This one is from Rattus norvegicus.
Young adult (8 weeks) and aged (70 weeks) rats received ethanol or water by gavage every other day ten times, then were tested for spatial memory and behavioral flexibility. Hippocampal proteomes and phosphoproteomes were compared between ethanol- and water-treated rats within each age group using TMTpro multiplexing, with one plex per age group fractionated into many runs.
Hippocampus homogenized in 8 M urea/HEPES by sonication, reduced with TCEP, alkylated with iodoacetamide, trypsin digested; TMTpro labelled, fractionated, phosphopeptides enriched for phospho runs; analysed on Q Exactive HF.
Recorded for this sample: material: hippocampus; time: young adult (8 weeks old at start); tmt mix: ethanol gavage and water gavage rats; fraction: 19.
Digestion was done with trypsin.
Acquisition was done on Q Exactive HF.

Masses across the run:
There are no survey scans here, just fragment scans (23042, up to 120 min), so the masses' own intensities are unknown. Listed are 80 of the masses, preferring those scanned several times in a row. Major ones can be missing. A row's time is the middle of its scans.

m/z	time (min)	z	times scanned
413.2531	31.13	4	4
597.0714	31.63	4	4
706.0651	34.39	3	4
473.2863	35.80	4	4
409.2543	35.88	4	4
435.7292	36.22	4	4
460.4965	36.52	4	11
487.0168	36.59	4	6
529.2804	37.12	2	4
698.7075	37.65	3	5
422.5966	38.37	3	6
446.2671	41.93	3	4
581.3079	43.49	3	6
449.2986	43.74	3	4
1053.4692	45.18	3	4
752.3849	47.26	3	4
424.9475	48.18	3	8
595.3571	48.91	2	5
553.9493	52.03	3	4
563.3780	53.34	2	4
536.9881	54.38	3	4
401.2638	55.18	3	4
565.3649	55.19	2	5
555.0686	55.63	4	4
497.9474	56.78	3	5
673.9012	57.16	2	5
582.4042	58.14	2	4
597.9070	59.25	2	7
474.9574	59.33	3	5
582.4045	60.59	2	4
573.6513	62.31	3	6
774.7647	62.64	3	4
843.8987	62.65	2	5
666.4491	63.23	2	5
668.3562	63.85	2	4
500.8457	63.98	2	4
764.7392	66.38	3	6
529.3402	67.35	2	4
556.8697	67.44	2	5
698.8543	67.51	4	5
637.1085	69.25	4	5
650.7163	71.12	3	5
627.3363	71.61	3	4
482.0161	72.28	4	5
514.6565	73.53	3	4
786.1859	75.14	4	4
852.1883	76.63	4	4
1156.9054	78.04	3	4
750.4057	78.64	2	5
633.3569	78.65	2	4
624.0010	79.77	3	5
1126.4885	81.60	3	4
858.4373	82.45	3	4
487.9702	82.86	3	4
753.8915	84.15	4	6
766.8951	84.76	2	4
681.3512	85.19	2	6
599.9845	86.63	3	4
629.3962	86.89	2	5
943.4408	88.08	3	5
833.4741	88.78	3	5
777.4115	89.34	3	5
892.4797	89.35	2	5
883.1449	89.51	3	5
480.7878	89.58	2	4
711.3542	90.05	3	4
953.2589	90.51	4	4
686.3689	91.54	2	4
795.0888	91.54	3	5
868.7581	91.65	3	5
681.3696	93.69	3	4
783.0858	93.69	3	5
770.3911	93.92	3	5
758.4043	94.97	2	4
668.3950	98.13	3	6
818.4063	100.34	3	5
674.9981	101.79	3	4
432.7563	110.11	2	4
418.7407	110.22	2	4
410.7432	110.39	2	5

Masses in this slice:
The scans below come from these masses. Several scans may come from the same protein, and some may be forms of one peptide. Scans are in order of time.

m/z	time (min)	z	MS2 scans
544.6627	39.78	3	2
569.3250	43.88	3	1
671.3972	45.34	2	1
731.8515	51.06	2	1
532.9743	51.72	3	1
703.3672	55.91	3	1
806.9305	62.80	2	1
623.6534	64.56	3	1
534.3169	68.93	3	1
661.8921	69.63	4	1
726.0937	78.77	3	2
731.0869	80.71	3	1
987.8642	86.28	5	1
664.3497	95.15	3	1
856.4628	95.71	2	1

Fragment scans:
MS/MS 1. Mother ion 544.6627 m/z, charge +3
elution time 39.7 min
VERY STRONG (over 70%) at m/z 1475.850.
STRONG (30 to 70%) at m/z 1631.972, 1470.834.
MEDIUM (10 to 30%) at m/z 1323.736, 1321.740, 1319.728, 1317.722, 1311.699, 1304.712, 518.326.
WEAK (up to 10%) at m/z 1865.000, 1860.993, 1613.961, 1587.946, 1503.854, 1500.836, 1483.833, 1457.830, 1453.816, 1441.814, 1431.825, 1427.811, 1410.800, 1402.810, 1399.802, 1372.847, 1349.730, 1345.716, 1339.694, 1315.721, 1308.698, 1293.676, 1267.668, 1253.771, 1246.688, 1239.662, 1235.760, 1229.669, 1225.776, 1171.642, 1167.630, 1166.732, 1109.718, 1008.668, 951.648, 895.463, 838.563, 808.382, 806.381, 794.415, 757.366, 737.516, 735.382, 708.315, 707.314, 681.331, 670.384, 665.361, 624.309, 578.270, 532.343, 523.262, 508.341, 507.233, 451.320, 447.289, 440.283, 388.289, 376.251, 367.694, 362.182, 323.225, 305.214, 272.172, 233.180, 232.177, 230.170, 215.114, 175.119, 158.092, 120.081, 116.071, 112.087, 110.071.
Ion assignments: 1631.97 -> precursor+ | 895.46 -> y9+ | 175.12 -> y1+ | 681.33 -> y7+ | 120.08 -> immonium F | 1253.77 -> b7+ | 1166.73 -> b6+ | 794.42 -> y8+ | 305.21 -> tag ion | 158.09 -> y1-NH3+ | 737.52 -> b1+ | 838.56 -> b2+ | 1235.76 -> b7-H2O+ | 1225.78 -> a7+ | 951.65 -> b3+ | 1008.67 -> b4+ | 112.09 -> immonium R-NH3 | 523.26 -> y5+ | 1109.72 -> b5+ | 215.11 -> y2-NH3+ | 624.31 -> y6+ | 362.18 -> y3-NH3+
Hits:
1. [TMTpro]-K[TMTpro]TLGTGSFGR: 0.90
Source protein: cAMP-dependent protein kinase catalytic subunit beta (Prkacb, P68182) (or a close relative)

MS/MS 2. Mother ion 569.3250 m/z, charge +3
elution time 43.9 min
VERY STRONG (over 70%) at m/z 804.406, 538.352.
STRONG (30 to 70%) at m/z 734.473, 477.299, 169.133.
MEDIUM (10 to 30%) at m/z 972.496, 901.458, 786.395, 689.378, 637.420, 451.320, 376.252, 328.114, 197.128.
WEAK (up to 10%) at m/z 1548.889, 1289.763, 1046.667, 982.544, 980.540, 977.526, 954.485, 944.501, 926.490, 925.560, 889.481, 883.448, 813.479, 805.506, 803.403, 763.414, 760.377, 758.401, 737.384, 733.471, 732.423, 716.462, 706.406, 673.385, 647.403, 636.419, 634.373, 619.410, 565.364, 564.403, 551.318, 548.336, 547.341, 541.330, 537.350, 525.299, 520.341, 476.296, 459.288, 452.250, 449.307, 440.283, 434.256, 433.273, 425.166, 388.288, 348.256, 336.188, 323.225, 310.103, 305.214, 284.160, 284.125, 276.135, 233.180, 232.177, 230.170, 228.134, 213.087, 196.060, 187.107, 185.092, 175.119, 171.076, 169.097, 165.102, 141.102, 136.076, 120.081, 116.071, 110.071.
Ion assignments: 804.41 -> b5+ | 538.35 -> y2+ | 734.47 -> y4+ | 169.13 -> internal PV-CO | 477.30 -> b2+ | 637.42 -> y3+ | 451.32 -> y1+ | 972.50 -> b7+ | 689.38 -> b4+ | 786.40 -> b5-H2O+ | 197.13 -> internal PV | 376.25 -> b1+ | 901.46 -> b6+ | 328.11 -> internal PDD | 944.50 -> a7+ | 305.21 -> tag ion | 141.10 -> internal PA-CO | 716.46 -> y4-H2O+ | 449.31 -> a2+ | 169.10 -> internal PA | 213.09 -> internal PD | 459.29 -> b2-H2O+ | 284.16 -> internal PVS | 805.51 -> y5+ | 348.26 -> a1+ | 185.09 -> internal PD-CO | 883.45 -> b6-H2O+ | 954.49 -> b7-H2O+ | 520.34 -> y2-H2O+ | 452.25 -> internal PAPVS | 619.41 -> y3-H2O+ | 187.11 -> internal VS | 425.17 -> internal PDDP | 284.13 -> internal DPA
Hits:
1. [TMTpro]-ATPDDPAPVSK[TMTpro]: 0.99
Source protein: Rho guanine nucleotide exchange factor 17 (Arhgef17, A0A0G2JXT9)

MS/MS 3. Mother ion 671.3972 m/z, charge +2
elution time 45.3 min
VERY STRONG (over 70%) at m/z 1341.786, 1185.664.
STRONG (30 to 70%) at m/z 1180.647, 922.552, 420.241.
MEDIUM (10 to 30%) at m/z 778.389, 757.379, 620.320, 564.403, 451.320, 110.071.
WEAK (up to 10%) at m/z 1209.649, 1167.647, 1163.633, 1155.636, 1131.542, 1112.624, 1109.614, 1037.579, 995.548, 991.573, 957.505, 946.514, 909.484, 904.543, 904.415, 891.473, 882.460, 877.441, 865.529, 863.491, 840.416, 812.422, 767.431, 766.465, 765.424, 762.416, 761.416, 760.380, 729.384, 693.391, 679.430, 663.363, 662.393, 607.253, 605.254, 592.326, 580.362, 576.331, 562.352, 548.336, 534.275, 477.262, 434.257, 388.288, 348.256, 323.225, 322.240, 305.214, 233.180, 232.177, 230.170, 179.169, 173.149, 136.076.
Ion assignments: 1341.79 -> precursor+ | 420.24 -> b1+ | 922.55 -> y6+ | 778.39 -> b5+ | 564.40 -> y2+ | 451.32 -> y1+ | 305.21 -> tag ion | 679.43 -> y3+ | 766.47 -> y4+ | 891.47 -> b6+ | 576.33 -> b3+ | 477.26 -> b2+ | 662.39 -> precursor-H2O++ | 663.36 -> b4+ | 548.34 -> a3+ | 760.38 -> b5-H2O+ | 865.53 -> y5+ | 904.54 -> y6-H2O+
Hits:
1. [TMTpro]-N[Deamidated]GVSDIK[TMTpro]: 0.99
Source protein: cAMP-dependent protein kinase catalytic subunit beta (Prkacb, P68182)

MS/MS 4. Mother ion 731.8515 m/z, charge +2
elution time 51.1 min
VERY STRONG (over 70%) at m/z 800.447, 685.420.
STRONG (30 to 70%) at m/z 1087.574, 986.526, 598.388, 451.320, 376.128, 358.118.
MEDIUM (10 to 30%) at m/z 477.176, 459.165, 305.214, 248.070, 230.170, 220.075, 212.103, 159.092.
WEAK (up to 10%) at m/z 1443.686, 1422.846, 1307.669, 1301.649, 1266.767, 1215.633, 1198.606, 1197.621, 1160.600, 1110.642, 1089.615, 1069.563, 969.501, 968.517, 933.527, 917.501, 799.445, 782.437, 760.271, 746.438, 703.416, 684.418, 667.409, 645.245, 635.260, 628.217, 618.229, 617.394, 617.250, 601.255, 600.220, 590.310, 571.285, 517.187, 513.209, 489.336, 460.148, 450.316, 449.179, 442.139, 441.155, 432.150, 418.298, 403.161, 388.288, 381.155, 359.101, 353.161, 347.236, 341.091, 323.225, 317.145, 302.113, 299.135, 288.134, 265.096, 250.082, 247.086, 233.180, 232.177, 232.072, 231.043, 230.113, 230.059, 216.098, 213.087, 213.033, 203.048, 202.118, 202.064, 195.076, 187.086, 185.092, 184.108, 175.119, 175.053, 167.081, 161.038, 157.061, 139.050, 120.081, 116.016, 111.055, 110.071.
Ion assignments: 800.45 -> y4+ | 685.42 -> y3+ | 451.32 -> y1+ | 986.53 -> y5+ | 598.39 -> y2+ | 358.12 -> b3-H2O+ | 376.13 -> b3+ | 1087.57 -> y6+ | 248.07 -> b2+ | 159.09 -> immonium W | 459.17 -> b4-H2O+ | 220.08 -> a2+ | 477.18 -> b4+ | 305.21 -> tag ion | 212.10 -> internal QT-H2O | 782.44 -> y4-H2O+ | 230.11 -> internal QT | 216.10 -> internal SQ | 230.06 -> b2-H2O+ | 299.14 -> internal SQT-H2O | 460.15 -> b4-NH3+ | 288.13 -> internal TW | 317.15 -> internal SQT | 1069.56 -> y6-H2O+ | 1197.62 -> y7-H2O+ | 968.52 -> y5-H2O+ | 667.41 -> y3-H2O+ | 645.25 -> b5-H2O+ | 302.11 -> internal WD | 202.12 -> internal QT-CO | 1198.61 -> y7-NH3+ | 403.16 -> internal TWD | 359.10 -> b3-NH3+ | 449.18 -> a4+ | 120.08 -> immonium F | 969.50 -> y5-NH3+ | 1215.63 -> y7+ | 760.27 -> b6-H2O+
Hits:
1. C[Carbamidomethyl]SQTWDSFK[TMTpro]: 0.99
Source protein: Contactin associated protein 2 (Cntnap2, A0A8I6GH02)

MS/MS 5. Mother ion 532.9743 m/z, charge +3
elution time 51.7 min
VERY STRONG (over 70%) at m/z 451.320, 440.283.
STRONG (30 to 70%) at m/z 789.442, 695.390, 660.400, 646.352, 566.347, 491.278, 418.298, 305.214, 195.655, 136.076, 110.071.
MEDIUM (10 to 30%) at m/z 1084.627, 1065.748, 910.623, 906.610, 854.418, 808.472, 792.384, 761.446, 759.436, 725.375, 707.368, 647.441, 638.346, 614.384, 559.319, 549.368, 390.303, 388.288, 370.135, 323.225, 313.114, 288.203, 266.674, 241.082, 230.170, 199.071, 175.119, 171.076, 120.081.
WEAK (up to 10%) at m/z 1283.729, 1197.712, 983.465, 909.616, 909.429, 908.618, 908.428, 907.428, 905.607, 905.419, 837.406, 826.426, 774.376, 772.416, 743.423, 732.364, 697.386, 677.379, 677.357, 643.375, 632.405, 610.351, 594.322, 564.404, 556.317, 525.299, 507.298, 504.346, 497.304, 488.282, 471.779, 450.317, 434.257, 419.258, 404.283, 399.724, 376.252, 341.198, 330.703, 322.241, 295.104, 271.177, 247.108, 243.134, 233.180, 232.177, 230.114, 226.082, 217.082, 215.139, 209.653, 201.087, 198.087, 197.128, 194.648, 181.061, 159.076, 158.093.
Ion assignments: 451.32 -> y1+ | 418.30 -> b1+ | 789.44 -> b4+ | 566.35 -> y2+ | 660.40 -> b3+ | 305.21 -> tag ion | 695.39 -> y3+ | 390.30 -> a1+ | 761.45 -> a4+ | 808.47 -> y4+ | 677.38 -> y3-H2O+ | 772.42 -> b4-NH3+ | 632.41 -> a3+ | 643.38 -> b3-NH3+ | 504.35 -> a2+
Hits:
1. [TMTpro]-INQELEDK[TMTpro]: 0.99
Source protein: Brain-enriched guanylate kinase-associated protein (Begain, O88881)

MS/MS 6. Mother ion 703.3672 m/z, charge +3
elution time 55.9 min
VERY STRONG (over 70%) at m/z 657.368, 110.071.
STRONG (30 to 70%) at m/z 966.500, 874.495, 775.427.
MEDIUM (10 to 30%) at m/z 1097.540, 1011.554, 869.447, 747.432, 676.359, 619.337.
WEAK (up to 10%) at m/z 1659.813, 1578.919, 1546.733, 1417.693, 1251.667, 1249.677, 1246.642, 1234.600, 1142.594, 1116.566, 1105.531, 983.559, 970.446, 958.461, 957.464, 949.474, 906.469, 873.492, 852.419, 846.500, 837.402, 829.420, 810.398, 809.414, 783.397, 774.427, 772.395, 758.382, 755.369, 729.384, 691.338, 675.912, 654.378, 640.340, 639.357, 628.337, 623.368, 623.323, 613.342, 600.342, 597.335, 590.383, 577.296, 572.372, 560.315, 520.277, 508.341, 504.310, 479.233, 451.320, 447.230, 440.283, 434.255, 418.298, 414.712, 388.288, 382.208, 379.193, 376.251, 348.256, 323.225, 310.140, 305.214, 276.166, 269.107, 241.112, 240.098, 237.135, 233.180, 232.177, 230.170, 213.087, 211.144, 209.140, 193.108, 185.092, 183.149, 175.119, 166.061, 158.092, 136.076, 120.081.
Ion assignments: 657.37 -> y6+ | 110.07 -> immonium H | 874.50 -> b6+ | 966.50 -> y9+ | 775.43 -> b5+ | 676.36 -> b4+ | 747.43 -> a5+ | 869.45 -> y8+ | 1011.55 -> b7+ | 619.34 -> b3+ | 1097.54 -> y10+ | 983.56 -> a7+ | 772.40 -> y7+ | 175.12 -> y1+ | 949.47 -> y9-NH3+ | 305.21 -> tag ion | 310.14 -> internal PPD | 846.50 -> a6+ | 376.25 -> b1+ | 640.34 -> y6-NH3+ | 1234.60 -> y11+ | 213.09 -> internal PD | 269.11 -> internal HM | 504.31 -> b2+ | 447.23 -> y4+ | 209.14 -> internal VH-CO | 755.37 -> y7-NH3+ | 237.14 -> internal VH | 639.36 -> y6-H2O+ | 852.42 -> y8-NH3+ | 183.15 -> internal PL-CO | 348.26 -> a1+ | 1142.59 -> b8+ | 560.32 -> y5+ | 185.09 -> internal PD-CO | 211.14 -> internal PL | 241.11 -> internal HM-CO | 158.09 -> y1-NH3+ | 520.28 -> internal PPDPL | 382.21 -> internal PLGN | 577.30 -> internal PPDPLG | 276.17 -> y2+
Hits:
1. [TMTpro]-AQDGVVHMPPDPLGNTR: 0.99
Source protein: Similar to human chromosome 2 open reading frame 72 (C9h2orf72, D4A6R4)

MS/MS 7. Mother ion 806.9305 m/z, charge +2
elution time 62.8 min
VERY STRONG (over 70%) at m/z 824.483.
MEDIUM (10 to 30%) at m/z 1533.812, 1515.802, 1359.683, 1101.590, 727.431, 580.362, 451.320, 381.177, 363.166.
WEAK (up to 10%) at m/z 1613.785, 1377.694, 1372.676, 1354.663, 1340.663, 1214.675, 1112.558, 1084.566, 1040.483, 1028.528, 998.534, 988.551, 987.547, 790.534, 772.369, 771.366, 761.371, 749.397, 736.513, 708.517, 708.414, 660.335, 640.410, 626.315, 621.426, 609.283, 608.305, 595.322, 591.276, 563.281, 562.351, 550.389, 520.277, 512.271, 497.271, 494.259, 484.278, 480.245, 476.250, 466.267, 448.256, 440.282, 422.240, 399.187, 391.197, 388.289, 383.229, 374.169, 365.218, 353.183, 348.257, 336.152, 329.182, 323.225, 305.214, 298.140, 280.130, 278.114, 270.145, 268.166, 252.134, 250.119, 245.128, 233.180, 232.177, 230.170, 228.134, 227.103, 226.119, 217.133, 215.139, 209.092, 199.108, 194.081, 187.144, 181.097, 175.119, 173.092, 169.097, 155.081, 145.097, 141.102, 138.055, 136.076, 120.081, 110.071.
Ion assignments: 824.48 -> y4+ | 451.32 -> y1+ | 381.18 -> b4-H2O+ | 580.36 -> y2+ | 1101.59 -> y6+ | 727.43 -> y3+ | 145.10 -> internal AT-CO | 988.55 -> y5+ M+1 | 987.55 -> y5+ | 305.21 -> tag ion | 155.08 -> internal AT-H2O | 209.09 -> b2-H2O+ | 270.15 -> a3+ | 494.26 -> b5-H2O+ | 120.08 -> immonium F | 228.13 -> internal IN | 329.18 -> internal TIN | 136.08 -> immonium Y | 173.09 -> internal AT | 1214.68 -> y7+ | 399.19 -> b4+ | 1084.57 -> y6-NH3+ | 187.14 -> internal TI-CO | 771.37 -> b7-H2O+ | 169.10 -> internal PA | 484.28 -> a5+ | 250.12 -> internal NY-CO | 199.11 -> a2+ | 280.13 -> b3-H2O+ | 626.32 -> b6+ | 562.35 -> y2-H2O+ | 374.17 -> internal PFE | 278.11 -> internal NY | 215.14 -> internal TI | 497.27 -> internal PATIN | 217.13 -> internal PF-CO | 227.10 -> b2+ | 512.27 -> b5+ | 660.34 -> internal PATINY | 141.10 -> internal PA-CO | 383.23 -> internal PATI | 245.13 -> internal PF | 609.28 -> b6-NH3+ | 391.20 -> internal INY | 608.31 -> b6-H2O+ | 298.14 -> b3+
Hits:
1. EPATINYPFEK[TMTpro]: 0.99
Source protein: NADH dehydrogenase [ubiquinone] iron-sulfur protein 8, mitochondrial (Ndufs8, A0A8I6AL00)

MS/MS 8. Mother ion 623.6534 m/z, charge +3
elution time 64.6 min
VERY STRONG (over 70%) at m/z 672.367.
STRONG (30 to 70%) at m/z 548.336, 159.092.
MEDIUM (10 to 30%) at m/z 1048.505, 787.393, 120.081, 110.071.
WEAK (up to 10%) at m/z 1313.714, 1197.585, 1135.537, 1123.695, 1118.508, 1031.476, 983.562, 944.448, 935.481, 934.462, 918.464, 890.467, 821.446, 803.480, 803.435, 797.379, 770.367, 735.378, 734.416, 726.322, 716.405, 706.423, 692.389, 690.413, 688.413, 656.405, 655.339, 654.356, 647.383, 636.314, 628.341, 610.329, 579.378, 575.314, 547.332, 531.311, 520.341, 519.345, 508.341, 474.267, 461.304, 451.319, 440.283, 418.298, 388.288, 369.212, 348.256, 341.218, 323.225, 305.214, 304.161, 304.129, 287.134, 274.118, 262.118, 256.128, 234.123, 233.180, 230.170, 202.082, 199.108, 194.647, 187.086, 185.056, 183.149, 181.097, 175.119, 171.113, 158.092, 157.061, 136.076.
Ion assignments: 672.37 -> y6+ | 548.34 -> b2+ | 159.09 -> immonium W | 120.08 -> immonium F | 787.39 -> y7+ | 1048.51 -> y9+ | 305.21 -> tag ion | 175.12 -> y1+ | 734.42 -> b3+ | 934.46 -> y8+ | 575.31 -> y5+ | 1135.54 -> y10+ | 474.27 -> y4+ | 821.45 -> b4+ | 202.08 -> internal SN | 654.36 -> y6-H2O+ | 706.42 -> a3+ | 655.34 -> y6-NH3+ | 520.34 -> a2+ | 803.44 -> b4-H2O+ | 171.11 -> internal GL | 234.12 -> internal NF-CO | 1118.51 -> y10-NH3+ | 262.12 -> internal NF | 1031.48 -> y9-NH3+ | 918.46 -> b5-NH3+ | 531.31 -> b2-NH3+ | 199.11 -> internal PT | 716.41 -> b3-H2O+ | 304.16 -> y2+ | 770.37 -> y7-NH3+ | 287.13 -> y2-NH3+ | 181.10 -> internal PT-H2O | 369.21 -> internal PTGL | 1197.59 -> b7+ | 274.12 -> internal WS | 256.13 -> internal PTG | 158.09 -> y1-NH3+
Hits:
1. DK[TMTpro]WSNFDPTGLER: 0.99
Source protein: ATPase family AAA domain-containing protein 3A (Atad3a, Q3KRE0)

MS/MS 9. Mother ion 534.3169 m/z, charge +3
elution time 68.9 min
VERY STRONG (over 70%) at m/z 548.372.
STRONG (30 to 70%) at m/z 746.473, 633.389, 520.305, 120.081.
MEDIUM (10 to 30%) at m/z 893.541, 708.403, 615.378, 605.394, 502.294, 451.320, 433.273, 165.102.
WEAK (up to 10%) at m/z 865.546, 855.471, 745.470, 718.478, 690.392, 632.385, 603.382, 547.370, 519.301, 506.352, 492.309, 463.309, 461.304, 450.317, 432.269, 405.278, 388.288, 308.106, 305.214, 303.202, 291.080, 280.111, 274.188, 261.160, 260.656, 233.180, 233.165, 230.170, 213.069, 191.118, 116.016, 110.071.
Ion assignments: 548.37 -> y2+ | 633.39 -> b3+ | 746.47 -> b4+ | 120.08 -> immonium F | 520.31 -> b2+ | 451.32 -> y1+ | 893.54 -> b5+ | 433.27 -> b1+ | 708.40 -> y3+ | 605.39 -> a3+ | 502.29 -> b2-H2O+ | 615.38 -> b3-H2O+ | 718.48 -> a4+ | 305.21 -> tag ion | 865.55 -> a5+ | 690.39 -> y3-H2O+ | 855.47 -> y4+ | 308.11 -> internal FC[Carbamidomethyl] | 233.17 -> internal LF-CO | 492.31 -> a2+ | 405.28 -> a1+ | 261.16 -> internal LF | 280.11 -> internal FC[Carbamidomethyl]-CO
Hits:
1. [TMTpro]-QSLLFC[Carbamidomethyl]PK[TMTpro]: 0.99
Source protein: OCIA domain-containing protein 1 (Ociad2, A0ABK0L9E1)

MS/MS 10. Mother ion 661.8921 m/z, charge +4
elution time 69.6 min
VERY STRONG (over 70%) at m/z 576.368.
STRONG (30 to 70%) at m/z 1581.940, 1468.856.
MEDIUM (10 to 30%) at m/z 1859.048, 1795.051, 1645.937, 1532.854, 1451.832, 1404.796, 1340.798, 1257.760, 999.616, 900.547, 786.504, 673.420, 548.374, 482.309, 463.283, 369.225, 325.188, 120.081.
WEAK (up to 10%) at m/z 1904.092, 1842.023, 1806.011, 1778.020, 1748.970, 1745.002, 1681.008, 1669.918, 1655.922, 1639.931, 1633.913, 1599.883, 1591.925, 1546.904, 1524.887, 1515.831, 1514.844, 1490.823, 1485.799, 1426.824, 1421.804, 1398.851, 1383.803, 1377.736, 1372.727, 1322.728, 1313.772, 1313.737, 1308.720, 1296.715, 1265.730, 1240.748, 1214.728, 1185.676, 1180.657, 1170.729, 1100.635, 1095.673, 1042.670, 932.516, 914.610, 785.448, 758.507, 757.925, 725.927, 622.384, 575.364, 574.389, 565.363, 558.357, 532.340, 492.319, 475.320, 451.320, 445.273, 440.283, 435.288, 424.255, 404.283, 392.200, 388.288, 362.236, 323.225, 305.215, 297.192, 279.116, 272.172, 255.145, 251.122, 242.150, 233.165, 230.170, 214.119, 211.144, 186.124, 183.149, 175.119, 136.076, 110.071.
Ion assignments: 576.37 -> b3+ | 1468.86 -> y10-CH4SO+ | 1581.94 -> y11-CH4SO+ | 900.55 -> b6+ | 1645.94 -> y11+ | 1532.85 -> y10+ | 325.19 -> internal PLN | 786.50 -> b5+ | 463.28 -> b2+ | 482.31 -> y4+ | 1257.76 -> y8+ | 999.62 -> b7+ | 1340.80 -> y9-CH4SO+ | 1795.05 -> y13-CH4SO+ | 673.42 -> b4+ | 1404.80 -> y9+ | 548.37 -> a3+ | 1859.05 -> y13+ | 272.17 -> y2+ | 183.15 -> internal LP-CO | 1515.83 -> y10-NH3+ | 1681.01 -> y12-CH4SO+ | 175.12 -> y1+ | 186.12 -> internal NV-CO | 914.61 -> y5+ | 558.36 -> b3-H2O+ | 1170.73 -> y7+ | 211.14 -> internal LP | 1042.67 -> y6+ | 305.22 -> tag ion | 1745.00 -> y12+ | 255.15 -> y2-NH3+ | 758.51 -> a5+ | 1240.75 -> b9+ | 445.27 -> b2-H2O+ | 214.12 -> internal NV | 424.26 -> internal PLNV | 1514.84 -> y10-H2O+ | 1842.02 -> y13-NH3+ | 242.15 -> internal IQ | 362.24 -> b1+ | 1095.67 -> b8-NH3+ | 435.29 -> a2+ | 757.93 -> y10-H2O++
Hits:
1. [TMTpro]-GTLPLNVIQM[Oxidation]SQQK[TMTpro]PLPR: 0.99
Source protein: Shisa family member 6 (Shisa6, A0A8I6AEE6)

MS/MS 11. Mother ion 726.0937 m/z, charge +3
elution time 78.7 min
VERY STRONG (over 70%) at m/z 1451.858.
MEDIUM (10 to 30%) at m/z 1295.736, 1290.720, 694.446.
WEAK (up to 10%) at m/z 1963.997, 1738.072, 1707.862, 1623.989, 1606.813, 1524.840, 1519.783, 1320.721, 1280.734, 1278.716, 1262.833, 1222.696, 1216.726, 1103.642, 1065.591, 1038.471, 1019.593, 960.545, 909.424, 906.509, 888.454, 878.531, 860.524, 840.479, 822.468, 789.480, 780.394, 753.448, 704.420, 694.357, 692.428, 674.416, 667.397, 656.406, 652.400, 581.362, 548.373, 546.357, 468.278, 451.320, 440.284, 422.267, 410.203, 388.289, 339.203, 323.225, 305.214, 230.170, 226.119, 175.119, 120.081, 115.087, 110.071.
Ion assignments: 694.45 -> b3+ | 789.48 -> y5+ | 878.53 -> b5+ | 674.42 -> y4-H2O+ | 581.36 -> b2+ | 860.52 -> b5-H2O+ | 1103.64 -> b7+ | 305.21 -> tag ion | 468.28 -> b1+ | 548.37 -> y2+ | 692.43 -> y4+ | 1280.73 -> y10-H2O+ | 410.20 -> internal PSPQ | 339.20 -> internal PQL | 1524.84 -> b12-NH3+ | 960.55 -> y7+ | 1216.73 -> b8+ | 440.28 -> a1+
Hits:
1. [TMTpro]-YLLPSPQLGNPGSK[TMTpro]P: 0.99
Source protein: Dephospho-CoA kinase domain-containing protein (Dcakd, Q6AY55)

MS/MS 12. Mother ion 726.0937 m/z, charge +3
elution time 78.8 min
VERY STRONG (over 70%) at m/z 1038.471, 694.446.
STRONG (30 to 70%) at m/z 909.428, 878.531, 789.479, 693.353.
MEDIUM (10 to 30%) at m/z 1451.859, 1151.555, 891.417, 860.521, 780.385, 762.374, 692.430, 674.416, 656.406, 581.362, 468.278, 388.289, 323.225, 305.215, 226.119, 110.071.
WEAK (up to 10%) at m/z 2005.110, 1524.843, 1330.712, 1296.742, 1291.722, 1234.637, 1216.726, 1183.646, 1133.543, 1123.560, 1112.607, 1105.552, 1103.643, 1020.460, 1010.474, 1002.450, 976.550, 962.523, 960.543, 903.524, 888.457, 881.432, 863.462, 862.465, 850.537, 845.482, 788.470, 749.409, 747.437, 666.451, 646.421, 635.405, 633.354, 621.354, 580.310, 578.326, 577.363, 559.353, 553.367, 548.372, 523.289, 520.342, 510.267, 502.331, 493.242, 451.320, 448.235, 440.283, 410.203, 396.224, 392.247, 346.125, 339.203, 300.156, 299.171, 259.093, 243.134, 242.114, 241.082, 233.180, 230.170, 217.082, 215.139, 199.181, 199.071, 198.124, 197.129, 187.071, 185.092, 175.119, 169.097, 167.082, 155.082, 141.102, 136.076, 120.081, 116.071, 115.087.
Same precursor as scan 11 and at about the same time. Shared peaks include scan 11's b3+, b5+, b7+, b8+, y2+, y4+, y5+ and y7+.
Ion assignments: 694.45 -> b3+ | 878.53 -> b5+ | 789.48 -> y5+ | 581.36 -> b2+ | 674.42 -> y4-H2O+ | 468.28 -> b1+ | 305.22 -> tag ion | 692.43 -> y4+ | 860.52 -> b5-H2O+ | 1103.64 -> b7+ | 548.37 -> y2+ | 410.20 -> internal PSPQ | 666.45 -> a3+ | 635.41 -> y3+ | 440.28 -> a1+ | 960.54 -> y7+ | 339.20 -> internal PQL | 850.54 -> a5+ | 116.07 -> y1+ | 136.08 -> immonium Y | 577.36 -> internal GSK[TMTpro] | 510.27 -> internal PQLGN | 1524.84 -> b12-NH3+ | 242.11 -> internal PGS | 299.17 -> internal QLG | 1216.73 -> b8+ | 396.22 -> internal PQLG | 553.37 -> a2+ | 523.29 -> internal PSPQL | 559.35 -> internal GSK[TMTpro]-H2O | 903.52 -> y6+ | 580.31 -> internal PSPQLG
Hits:
1. [TMTpro]-YLLPSPQLGNPGSK[TMTpro]P: 0.99
Source protein: Dephospho-CoA kinase domain-containing protein (Dcakd, Q6AY55)

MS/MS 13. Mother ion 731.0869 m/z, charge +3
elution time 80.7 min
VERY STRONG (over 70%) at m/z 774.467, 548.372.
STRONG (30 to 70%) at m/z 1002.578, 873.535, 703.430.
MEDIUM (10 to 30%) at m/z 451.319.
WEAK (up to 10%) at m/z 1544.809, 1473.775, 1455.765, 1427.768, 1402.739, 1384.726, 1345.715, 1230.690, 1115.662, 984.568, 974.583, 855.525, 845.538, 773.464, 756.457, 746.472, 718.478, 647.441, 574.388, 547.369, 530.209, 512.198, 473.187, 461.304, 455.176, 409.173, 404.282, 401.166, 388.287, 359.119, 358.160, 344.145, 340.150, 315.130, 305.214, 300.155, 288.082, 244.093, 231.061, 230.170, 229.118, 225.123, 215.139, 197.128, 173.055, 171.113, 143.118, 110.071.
Ion assignments: 548.37 -> y2+ | 774.47 -> b5+ | 873.54 -> b6+ | 1002.58 -> b7+ | 703.43 -> b4+ | 451.32 -> y1+ | 647.44 -> y3+ | 574.39 -> b3+ | 1115.66 -> b8+ | 718.48 -> y4+ | 404.28 -> b1+ | 229.12 -> internal VE | 845.54 -> a6+ | 288.08 -> internal DDG | 305.21 -> tag ion | 1402.74 -> b11+ | 461.30 -> b2+ | 401.17 -> internal LDDG | 756.46 -> b5-H2O+ | 855.53 -> b6-H2O+ | 340.15 -> internal ELD-H2O | 1230.69 -> b9+ | 473.19 -> internal ELDD | 344.15 -> internal LDD | 984.57 -> b7-H2O+ | 244.09 -> internal DGA | 1384.73 -> b11-H2O+ | 1345.72 -> b10+ | 358.16 -> internal ELD | 359.12 -> internal DDGA | 300.16 -> internal GLE | 143.12 -> internal GL-CO | 1473.78 -> b12+ | 974.58 -> a7+ | 231.06 -> internal DD | 746.47 -> a5+ | 1544.81 -> b13+ | 171.11 -> internal GL | 197.13 -> internal VP | 1455.77 -> b12-H2O+ | 173.06 -> internal DG | 315.13 -> internal DGAA
Hits:
1. [TMTpro]-VGLEAVELDDGAAVPK[TMTpro]: 0.99
Source protein: Synaptic vesicle 2-related protein (Svop, Q9Z2I7)

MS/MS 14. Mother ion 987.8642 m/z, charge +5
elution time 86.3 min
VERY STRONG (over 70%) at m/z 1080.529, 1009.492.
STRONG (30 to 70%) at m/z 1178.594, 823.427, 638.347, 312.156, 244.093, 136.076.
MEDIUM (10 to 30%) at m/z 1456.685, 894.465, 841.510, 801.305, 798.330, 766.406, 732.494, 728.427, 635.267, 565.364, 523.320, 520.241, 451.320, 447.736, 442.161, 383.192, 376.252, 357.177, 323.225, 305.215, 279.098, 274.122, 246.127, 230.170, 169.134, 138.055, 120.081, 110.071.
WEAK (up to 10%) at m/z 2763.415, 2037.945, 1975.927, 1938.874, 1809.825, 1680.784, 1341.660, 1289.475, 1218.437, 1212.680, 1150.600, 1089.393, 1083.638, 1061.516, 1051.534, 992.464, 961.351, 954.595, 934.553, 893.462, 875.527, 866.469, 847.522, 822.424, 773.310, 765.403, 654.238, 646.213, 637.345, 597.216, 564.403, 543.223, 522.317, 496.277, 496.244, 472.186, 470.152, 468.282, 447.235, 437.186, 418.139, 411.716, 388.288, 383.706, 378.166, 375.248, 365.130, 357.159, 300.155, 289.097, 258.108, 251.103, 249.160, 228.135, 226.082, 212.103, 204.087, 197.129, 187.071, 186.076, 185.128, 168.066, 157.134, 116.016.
Ion assignments: 136.08 -> immonium Y | 451.32 -> y1+ | 728.43 -> y3+ | 565.36 -> y2+ | 841.51 -> y4+ | 120.08 -> immonium F | 305.22 -> tag ion | 110.07 -> immonium H | 954.60 -> y5+ | 1083.64 -> y6+ | 1212.68 -> y7+
Hits:
1. [TMTpro]-C[Carbamidomethyl]IYC[Carbamidomethyl]GFC[Carbamidomethyl]QEAC[Carbamidomethyl]PVDAIVEGPNFEFSTETHEELLYNK[TMTpro]: 0.60
2. anything else: 0.40
Source protein: NADH dehydrogenase [ubiquinone] iron-sulfur protein 8, mitochondrial (Ndufs8, A0A8I6AL00), if the peptide is right

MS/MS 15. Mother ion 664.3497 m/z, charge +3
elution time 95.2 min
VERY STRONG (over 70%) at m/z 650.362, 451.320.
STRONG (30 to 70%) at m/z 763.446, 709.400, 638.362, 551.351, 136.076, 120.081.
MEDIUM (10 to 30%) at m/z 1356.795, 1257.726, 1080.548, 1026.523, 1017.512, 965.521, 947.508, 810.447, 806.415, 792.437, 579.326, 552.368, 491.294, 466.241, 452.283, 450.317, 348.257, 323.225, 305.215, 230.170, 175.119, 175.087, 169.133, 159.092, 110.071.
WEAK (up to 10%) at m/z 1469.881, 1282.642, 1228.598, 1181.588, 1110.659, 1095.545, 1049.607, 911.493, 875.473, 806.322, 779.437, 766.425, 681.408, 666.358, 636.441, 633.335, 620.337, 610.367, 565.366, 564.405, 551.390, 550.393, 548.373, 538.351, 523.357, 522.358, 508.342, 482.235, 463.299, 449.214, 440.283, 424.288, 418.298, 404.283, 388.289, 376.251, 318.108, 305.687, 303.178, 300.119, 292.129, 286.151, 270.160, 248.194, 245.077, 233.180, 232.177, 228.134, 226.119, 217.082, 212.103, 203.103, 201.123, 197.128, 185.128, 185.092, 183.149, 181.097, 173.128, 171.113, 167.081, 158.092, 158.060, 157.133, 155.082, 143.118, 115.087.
Ion assignments: 650.36 -> y5+ | 120.08 -> immonium F | 709.40 -> b3+ | 638.36 -> b2+ | 763.45 -> y6+ | 136.08 -> immonium Y | 491.29 -> b1+ | 175.12 -> y1+ | 579.33 -> y4+ | 1026.52 -> b6+ | 305.22 -> tag ion | 965.52 -> y7+ | 810.45 -> b4+ | 466.24 -> y3+ | 1080.55 -> y8+ | 159.09 -> immonium W | 792.44 -> b4-H2O+ | 449.21 -> y3-NH3+ | 185.09 -> internal TT-H2O | 286.15 -> y2-NH3+ | 463.30 -> a1+ | 1228.60 -> b7+ | 217.08 -> internal TD | 185.13 -> internal IA | 303.18 -> y2+ | 292.13 -> internal YQ | 158.09 -> y1-NH3+ | 681.41 -> a3+ | 157.13 -> internal IA-CO | 1181.59 -> y9+ | 610.37 -> a2+ | 318.11 -> internal DW[Oxidation] | 633.34 -> y5-NH3+ | 203.10 -> internal TT | 1282.64 -> y10+ | 911.49 -> b5+
Hits:
1. [TMTpro]-WFATTDW[Oxidation]IAIYQR: 0.90
Source protein: cAMP-dependent protein kinase catalytic subunit beta (Prkacb, P68182) (or a close relative)

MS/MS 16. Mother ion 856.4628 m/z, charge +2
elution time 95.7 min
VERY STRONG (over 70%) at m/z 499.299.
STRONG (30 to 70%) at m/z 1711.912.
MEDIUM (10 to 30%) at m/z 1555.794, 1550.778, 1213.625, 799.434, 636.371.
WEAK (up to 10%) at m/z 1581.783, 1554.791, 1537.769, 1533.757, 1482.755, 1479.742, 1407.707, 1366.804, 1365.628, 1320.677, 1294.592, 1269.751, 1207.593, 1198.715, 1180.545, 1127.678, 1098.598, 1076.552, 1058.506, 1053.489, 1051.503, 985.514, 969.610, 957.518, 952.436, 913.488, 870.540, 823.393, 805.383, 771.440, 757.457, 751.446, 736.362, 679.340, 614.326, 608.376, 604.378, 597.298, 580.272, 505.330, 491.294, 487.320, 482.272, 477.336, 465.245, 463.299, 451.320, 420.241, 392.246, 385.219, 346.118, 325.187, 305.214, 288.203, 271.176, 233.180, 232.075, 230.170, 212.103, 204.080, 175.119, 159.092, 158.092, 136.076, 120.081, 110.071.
Ion assignments: 499.30 -> y4+ | 1711.91 -> precursor+ | 1213.63 -> b7+ | 799.43 -> b4+ | 636.37 -> b3+ | 175.12 -> y1+ | 482.27 -> y4-NH3+ | 505.33 -> b2+ | 392.25 -> b1+ | 985.51 -> b5+ | 212.10 -> internal PN | 1076.55 -> y8+ | 305.21 -> tag ion | 1207.59 -> y9+ | 1098.60 -> b6+ | 957.52 -> a5+ | 1320.68 -> y10+ | 913.49 -> y7+ | 771.44 -> a4+ | 385.22 -> y3-NH3+ | 136.08 -> immonium Y | 325.19 -> internal PNL | 159.09 -> immonium W | 608.38 -> a3+ | 271.18 -> y2-NH3+ | 477.34 -> a2+ | 288.20 -> y2+ | 597.30 -> y5-NH3+ | 614.33 -> y5+ | 487.32 -> b2-H2O+ | 158.09 -> y1-NH3+
Hits:
1. [TMTpro]-SLMYWLDPNLR: 0.99
Source protein: Phosphatidylserine synthase 1 (Ptdss1, Q5PQL5)

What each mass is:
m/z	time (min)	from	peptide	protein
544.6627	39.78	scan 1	[TMTpro]-K[TMTpro]TLGTGSFGR	Prkacb (or a close relative)
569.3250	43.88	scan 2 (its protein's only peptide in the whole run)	[TMTpro]-ATPDDPAPVSK[TMTpro]	Arhgef17 (rests on one peptide)
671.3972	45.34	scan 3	[TMTpro]-N[Deamidated]GVSDIK[TMTpro]	Prkacb
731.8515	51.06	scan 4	C[Carbamidomethyl]SQTWDSFK[TMTpro]	Cntnap2
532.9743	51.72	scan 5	[TMTpro]-INQELEDK[TMTpro]	Begain
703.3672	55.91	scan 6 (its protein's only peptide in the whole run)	[TMTpro]-AQDGVVHMPPDPLGNTR	C9h2orf72 (rests on one peptide)
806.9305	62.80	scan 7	EPATINYPFEK[TMTpro]	Ndufs8
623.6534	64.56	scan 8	DK[TMTpro]WSNFDPTGLER	Atad3a
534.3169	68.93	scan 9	[TMTpro]-QSLLFC[Carbamidomethyl]PK[TMTpro]	Ociad2
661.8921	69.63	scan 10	[TMTpro]-GTLPLNVIQM[Oxidation]SQQK[TMTpro]PLPR	Shisa6
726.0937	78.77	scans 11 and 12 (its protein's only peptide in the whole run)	[TMTpro]-YLLPSPQLGNPGSK[TMTpro]P	Dcakd (rests on one peptide)
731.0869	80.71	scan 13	[TMTpro]-VGLEAVELDDGAAVPK[TMTpro]	Svop
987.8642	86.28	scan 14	[TMTpro]-C[Carbamidomethyl]IYC[Carbamidomethyl]GFC[Carbamidomethyl]QEAC[Carbamidomethyl]PVDAIVEGPNFEFSTETHEELLYNK[TMTpro] (uncertain)	Ndufs8, if the peptide is right
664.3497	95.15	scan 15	[TMTpro]-WFATTDW[Oxidation]IAIYQR	Prkacb (or a close relative)
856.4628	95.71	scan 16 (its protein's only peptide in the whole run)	[TMTpro]-SLMYWLDPNLR	Ptdss1 (rests on one peptide)

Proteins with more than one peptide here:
- Scans 1, 3 and 15: 3 peptides of cAMP-dependent protein kinase catalytic subunit beta (Prkacb, P68182). These scans cover residues 48-57, 287-293 and 297-309 of its 351 residues. 2 of the peptides could also come from a close relative.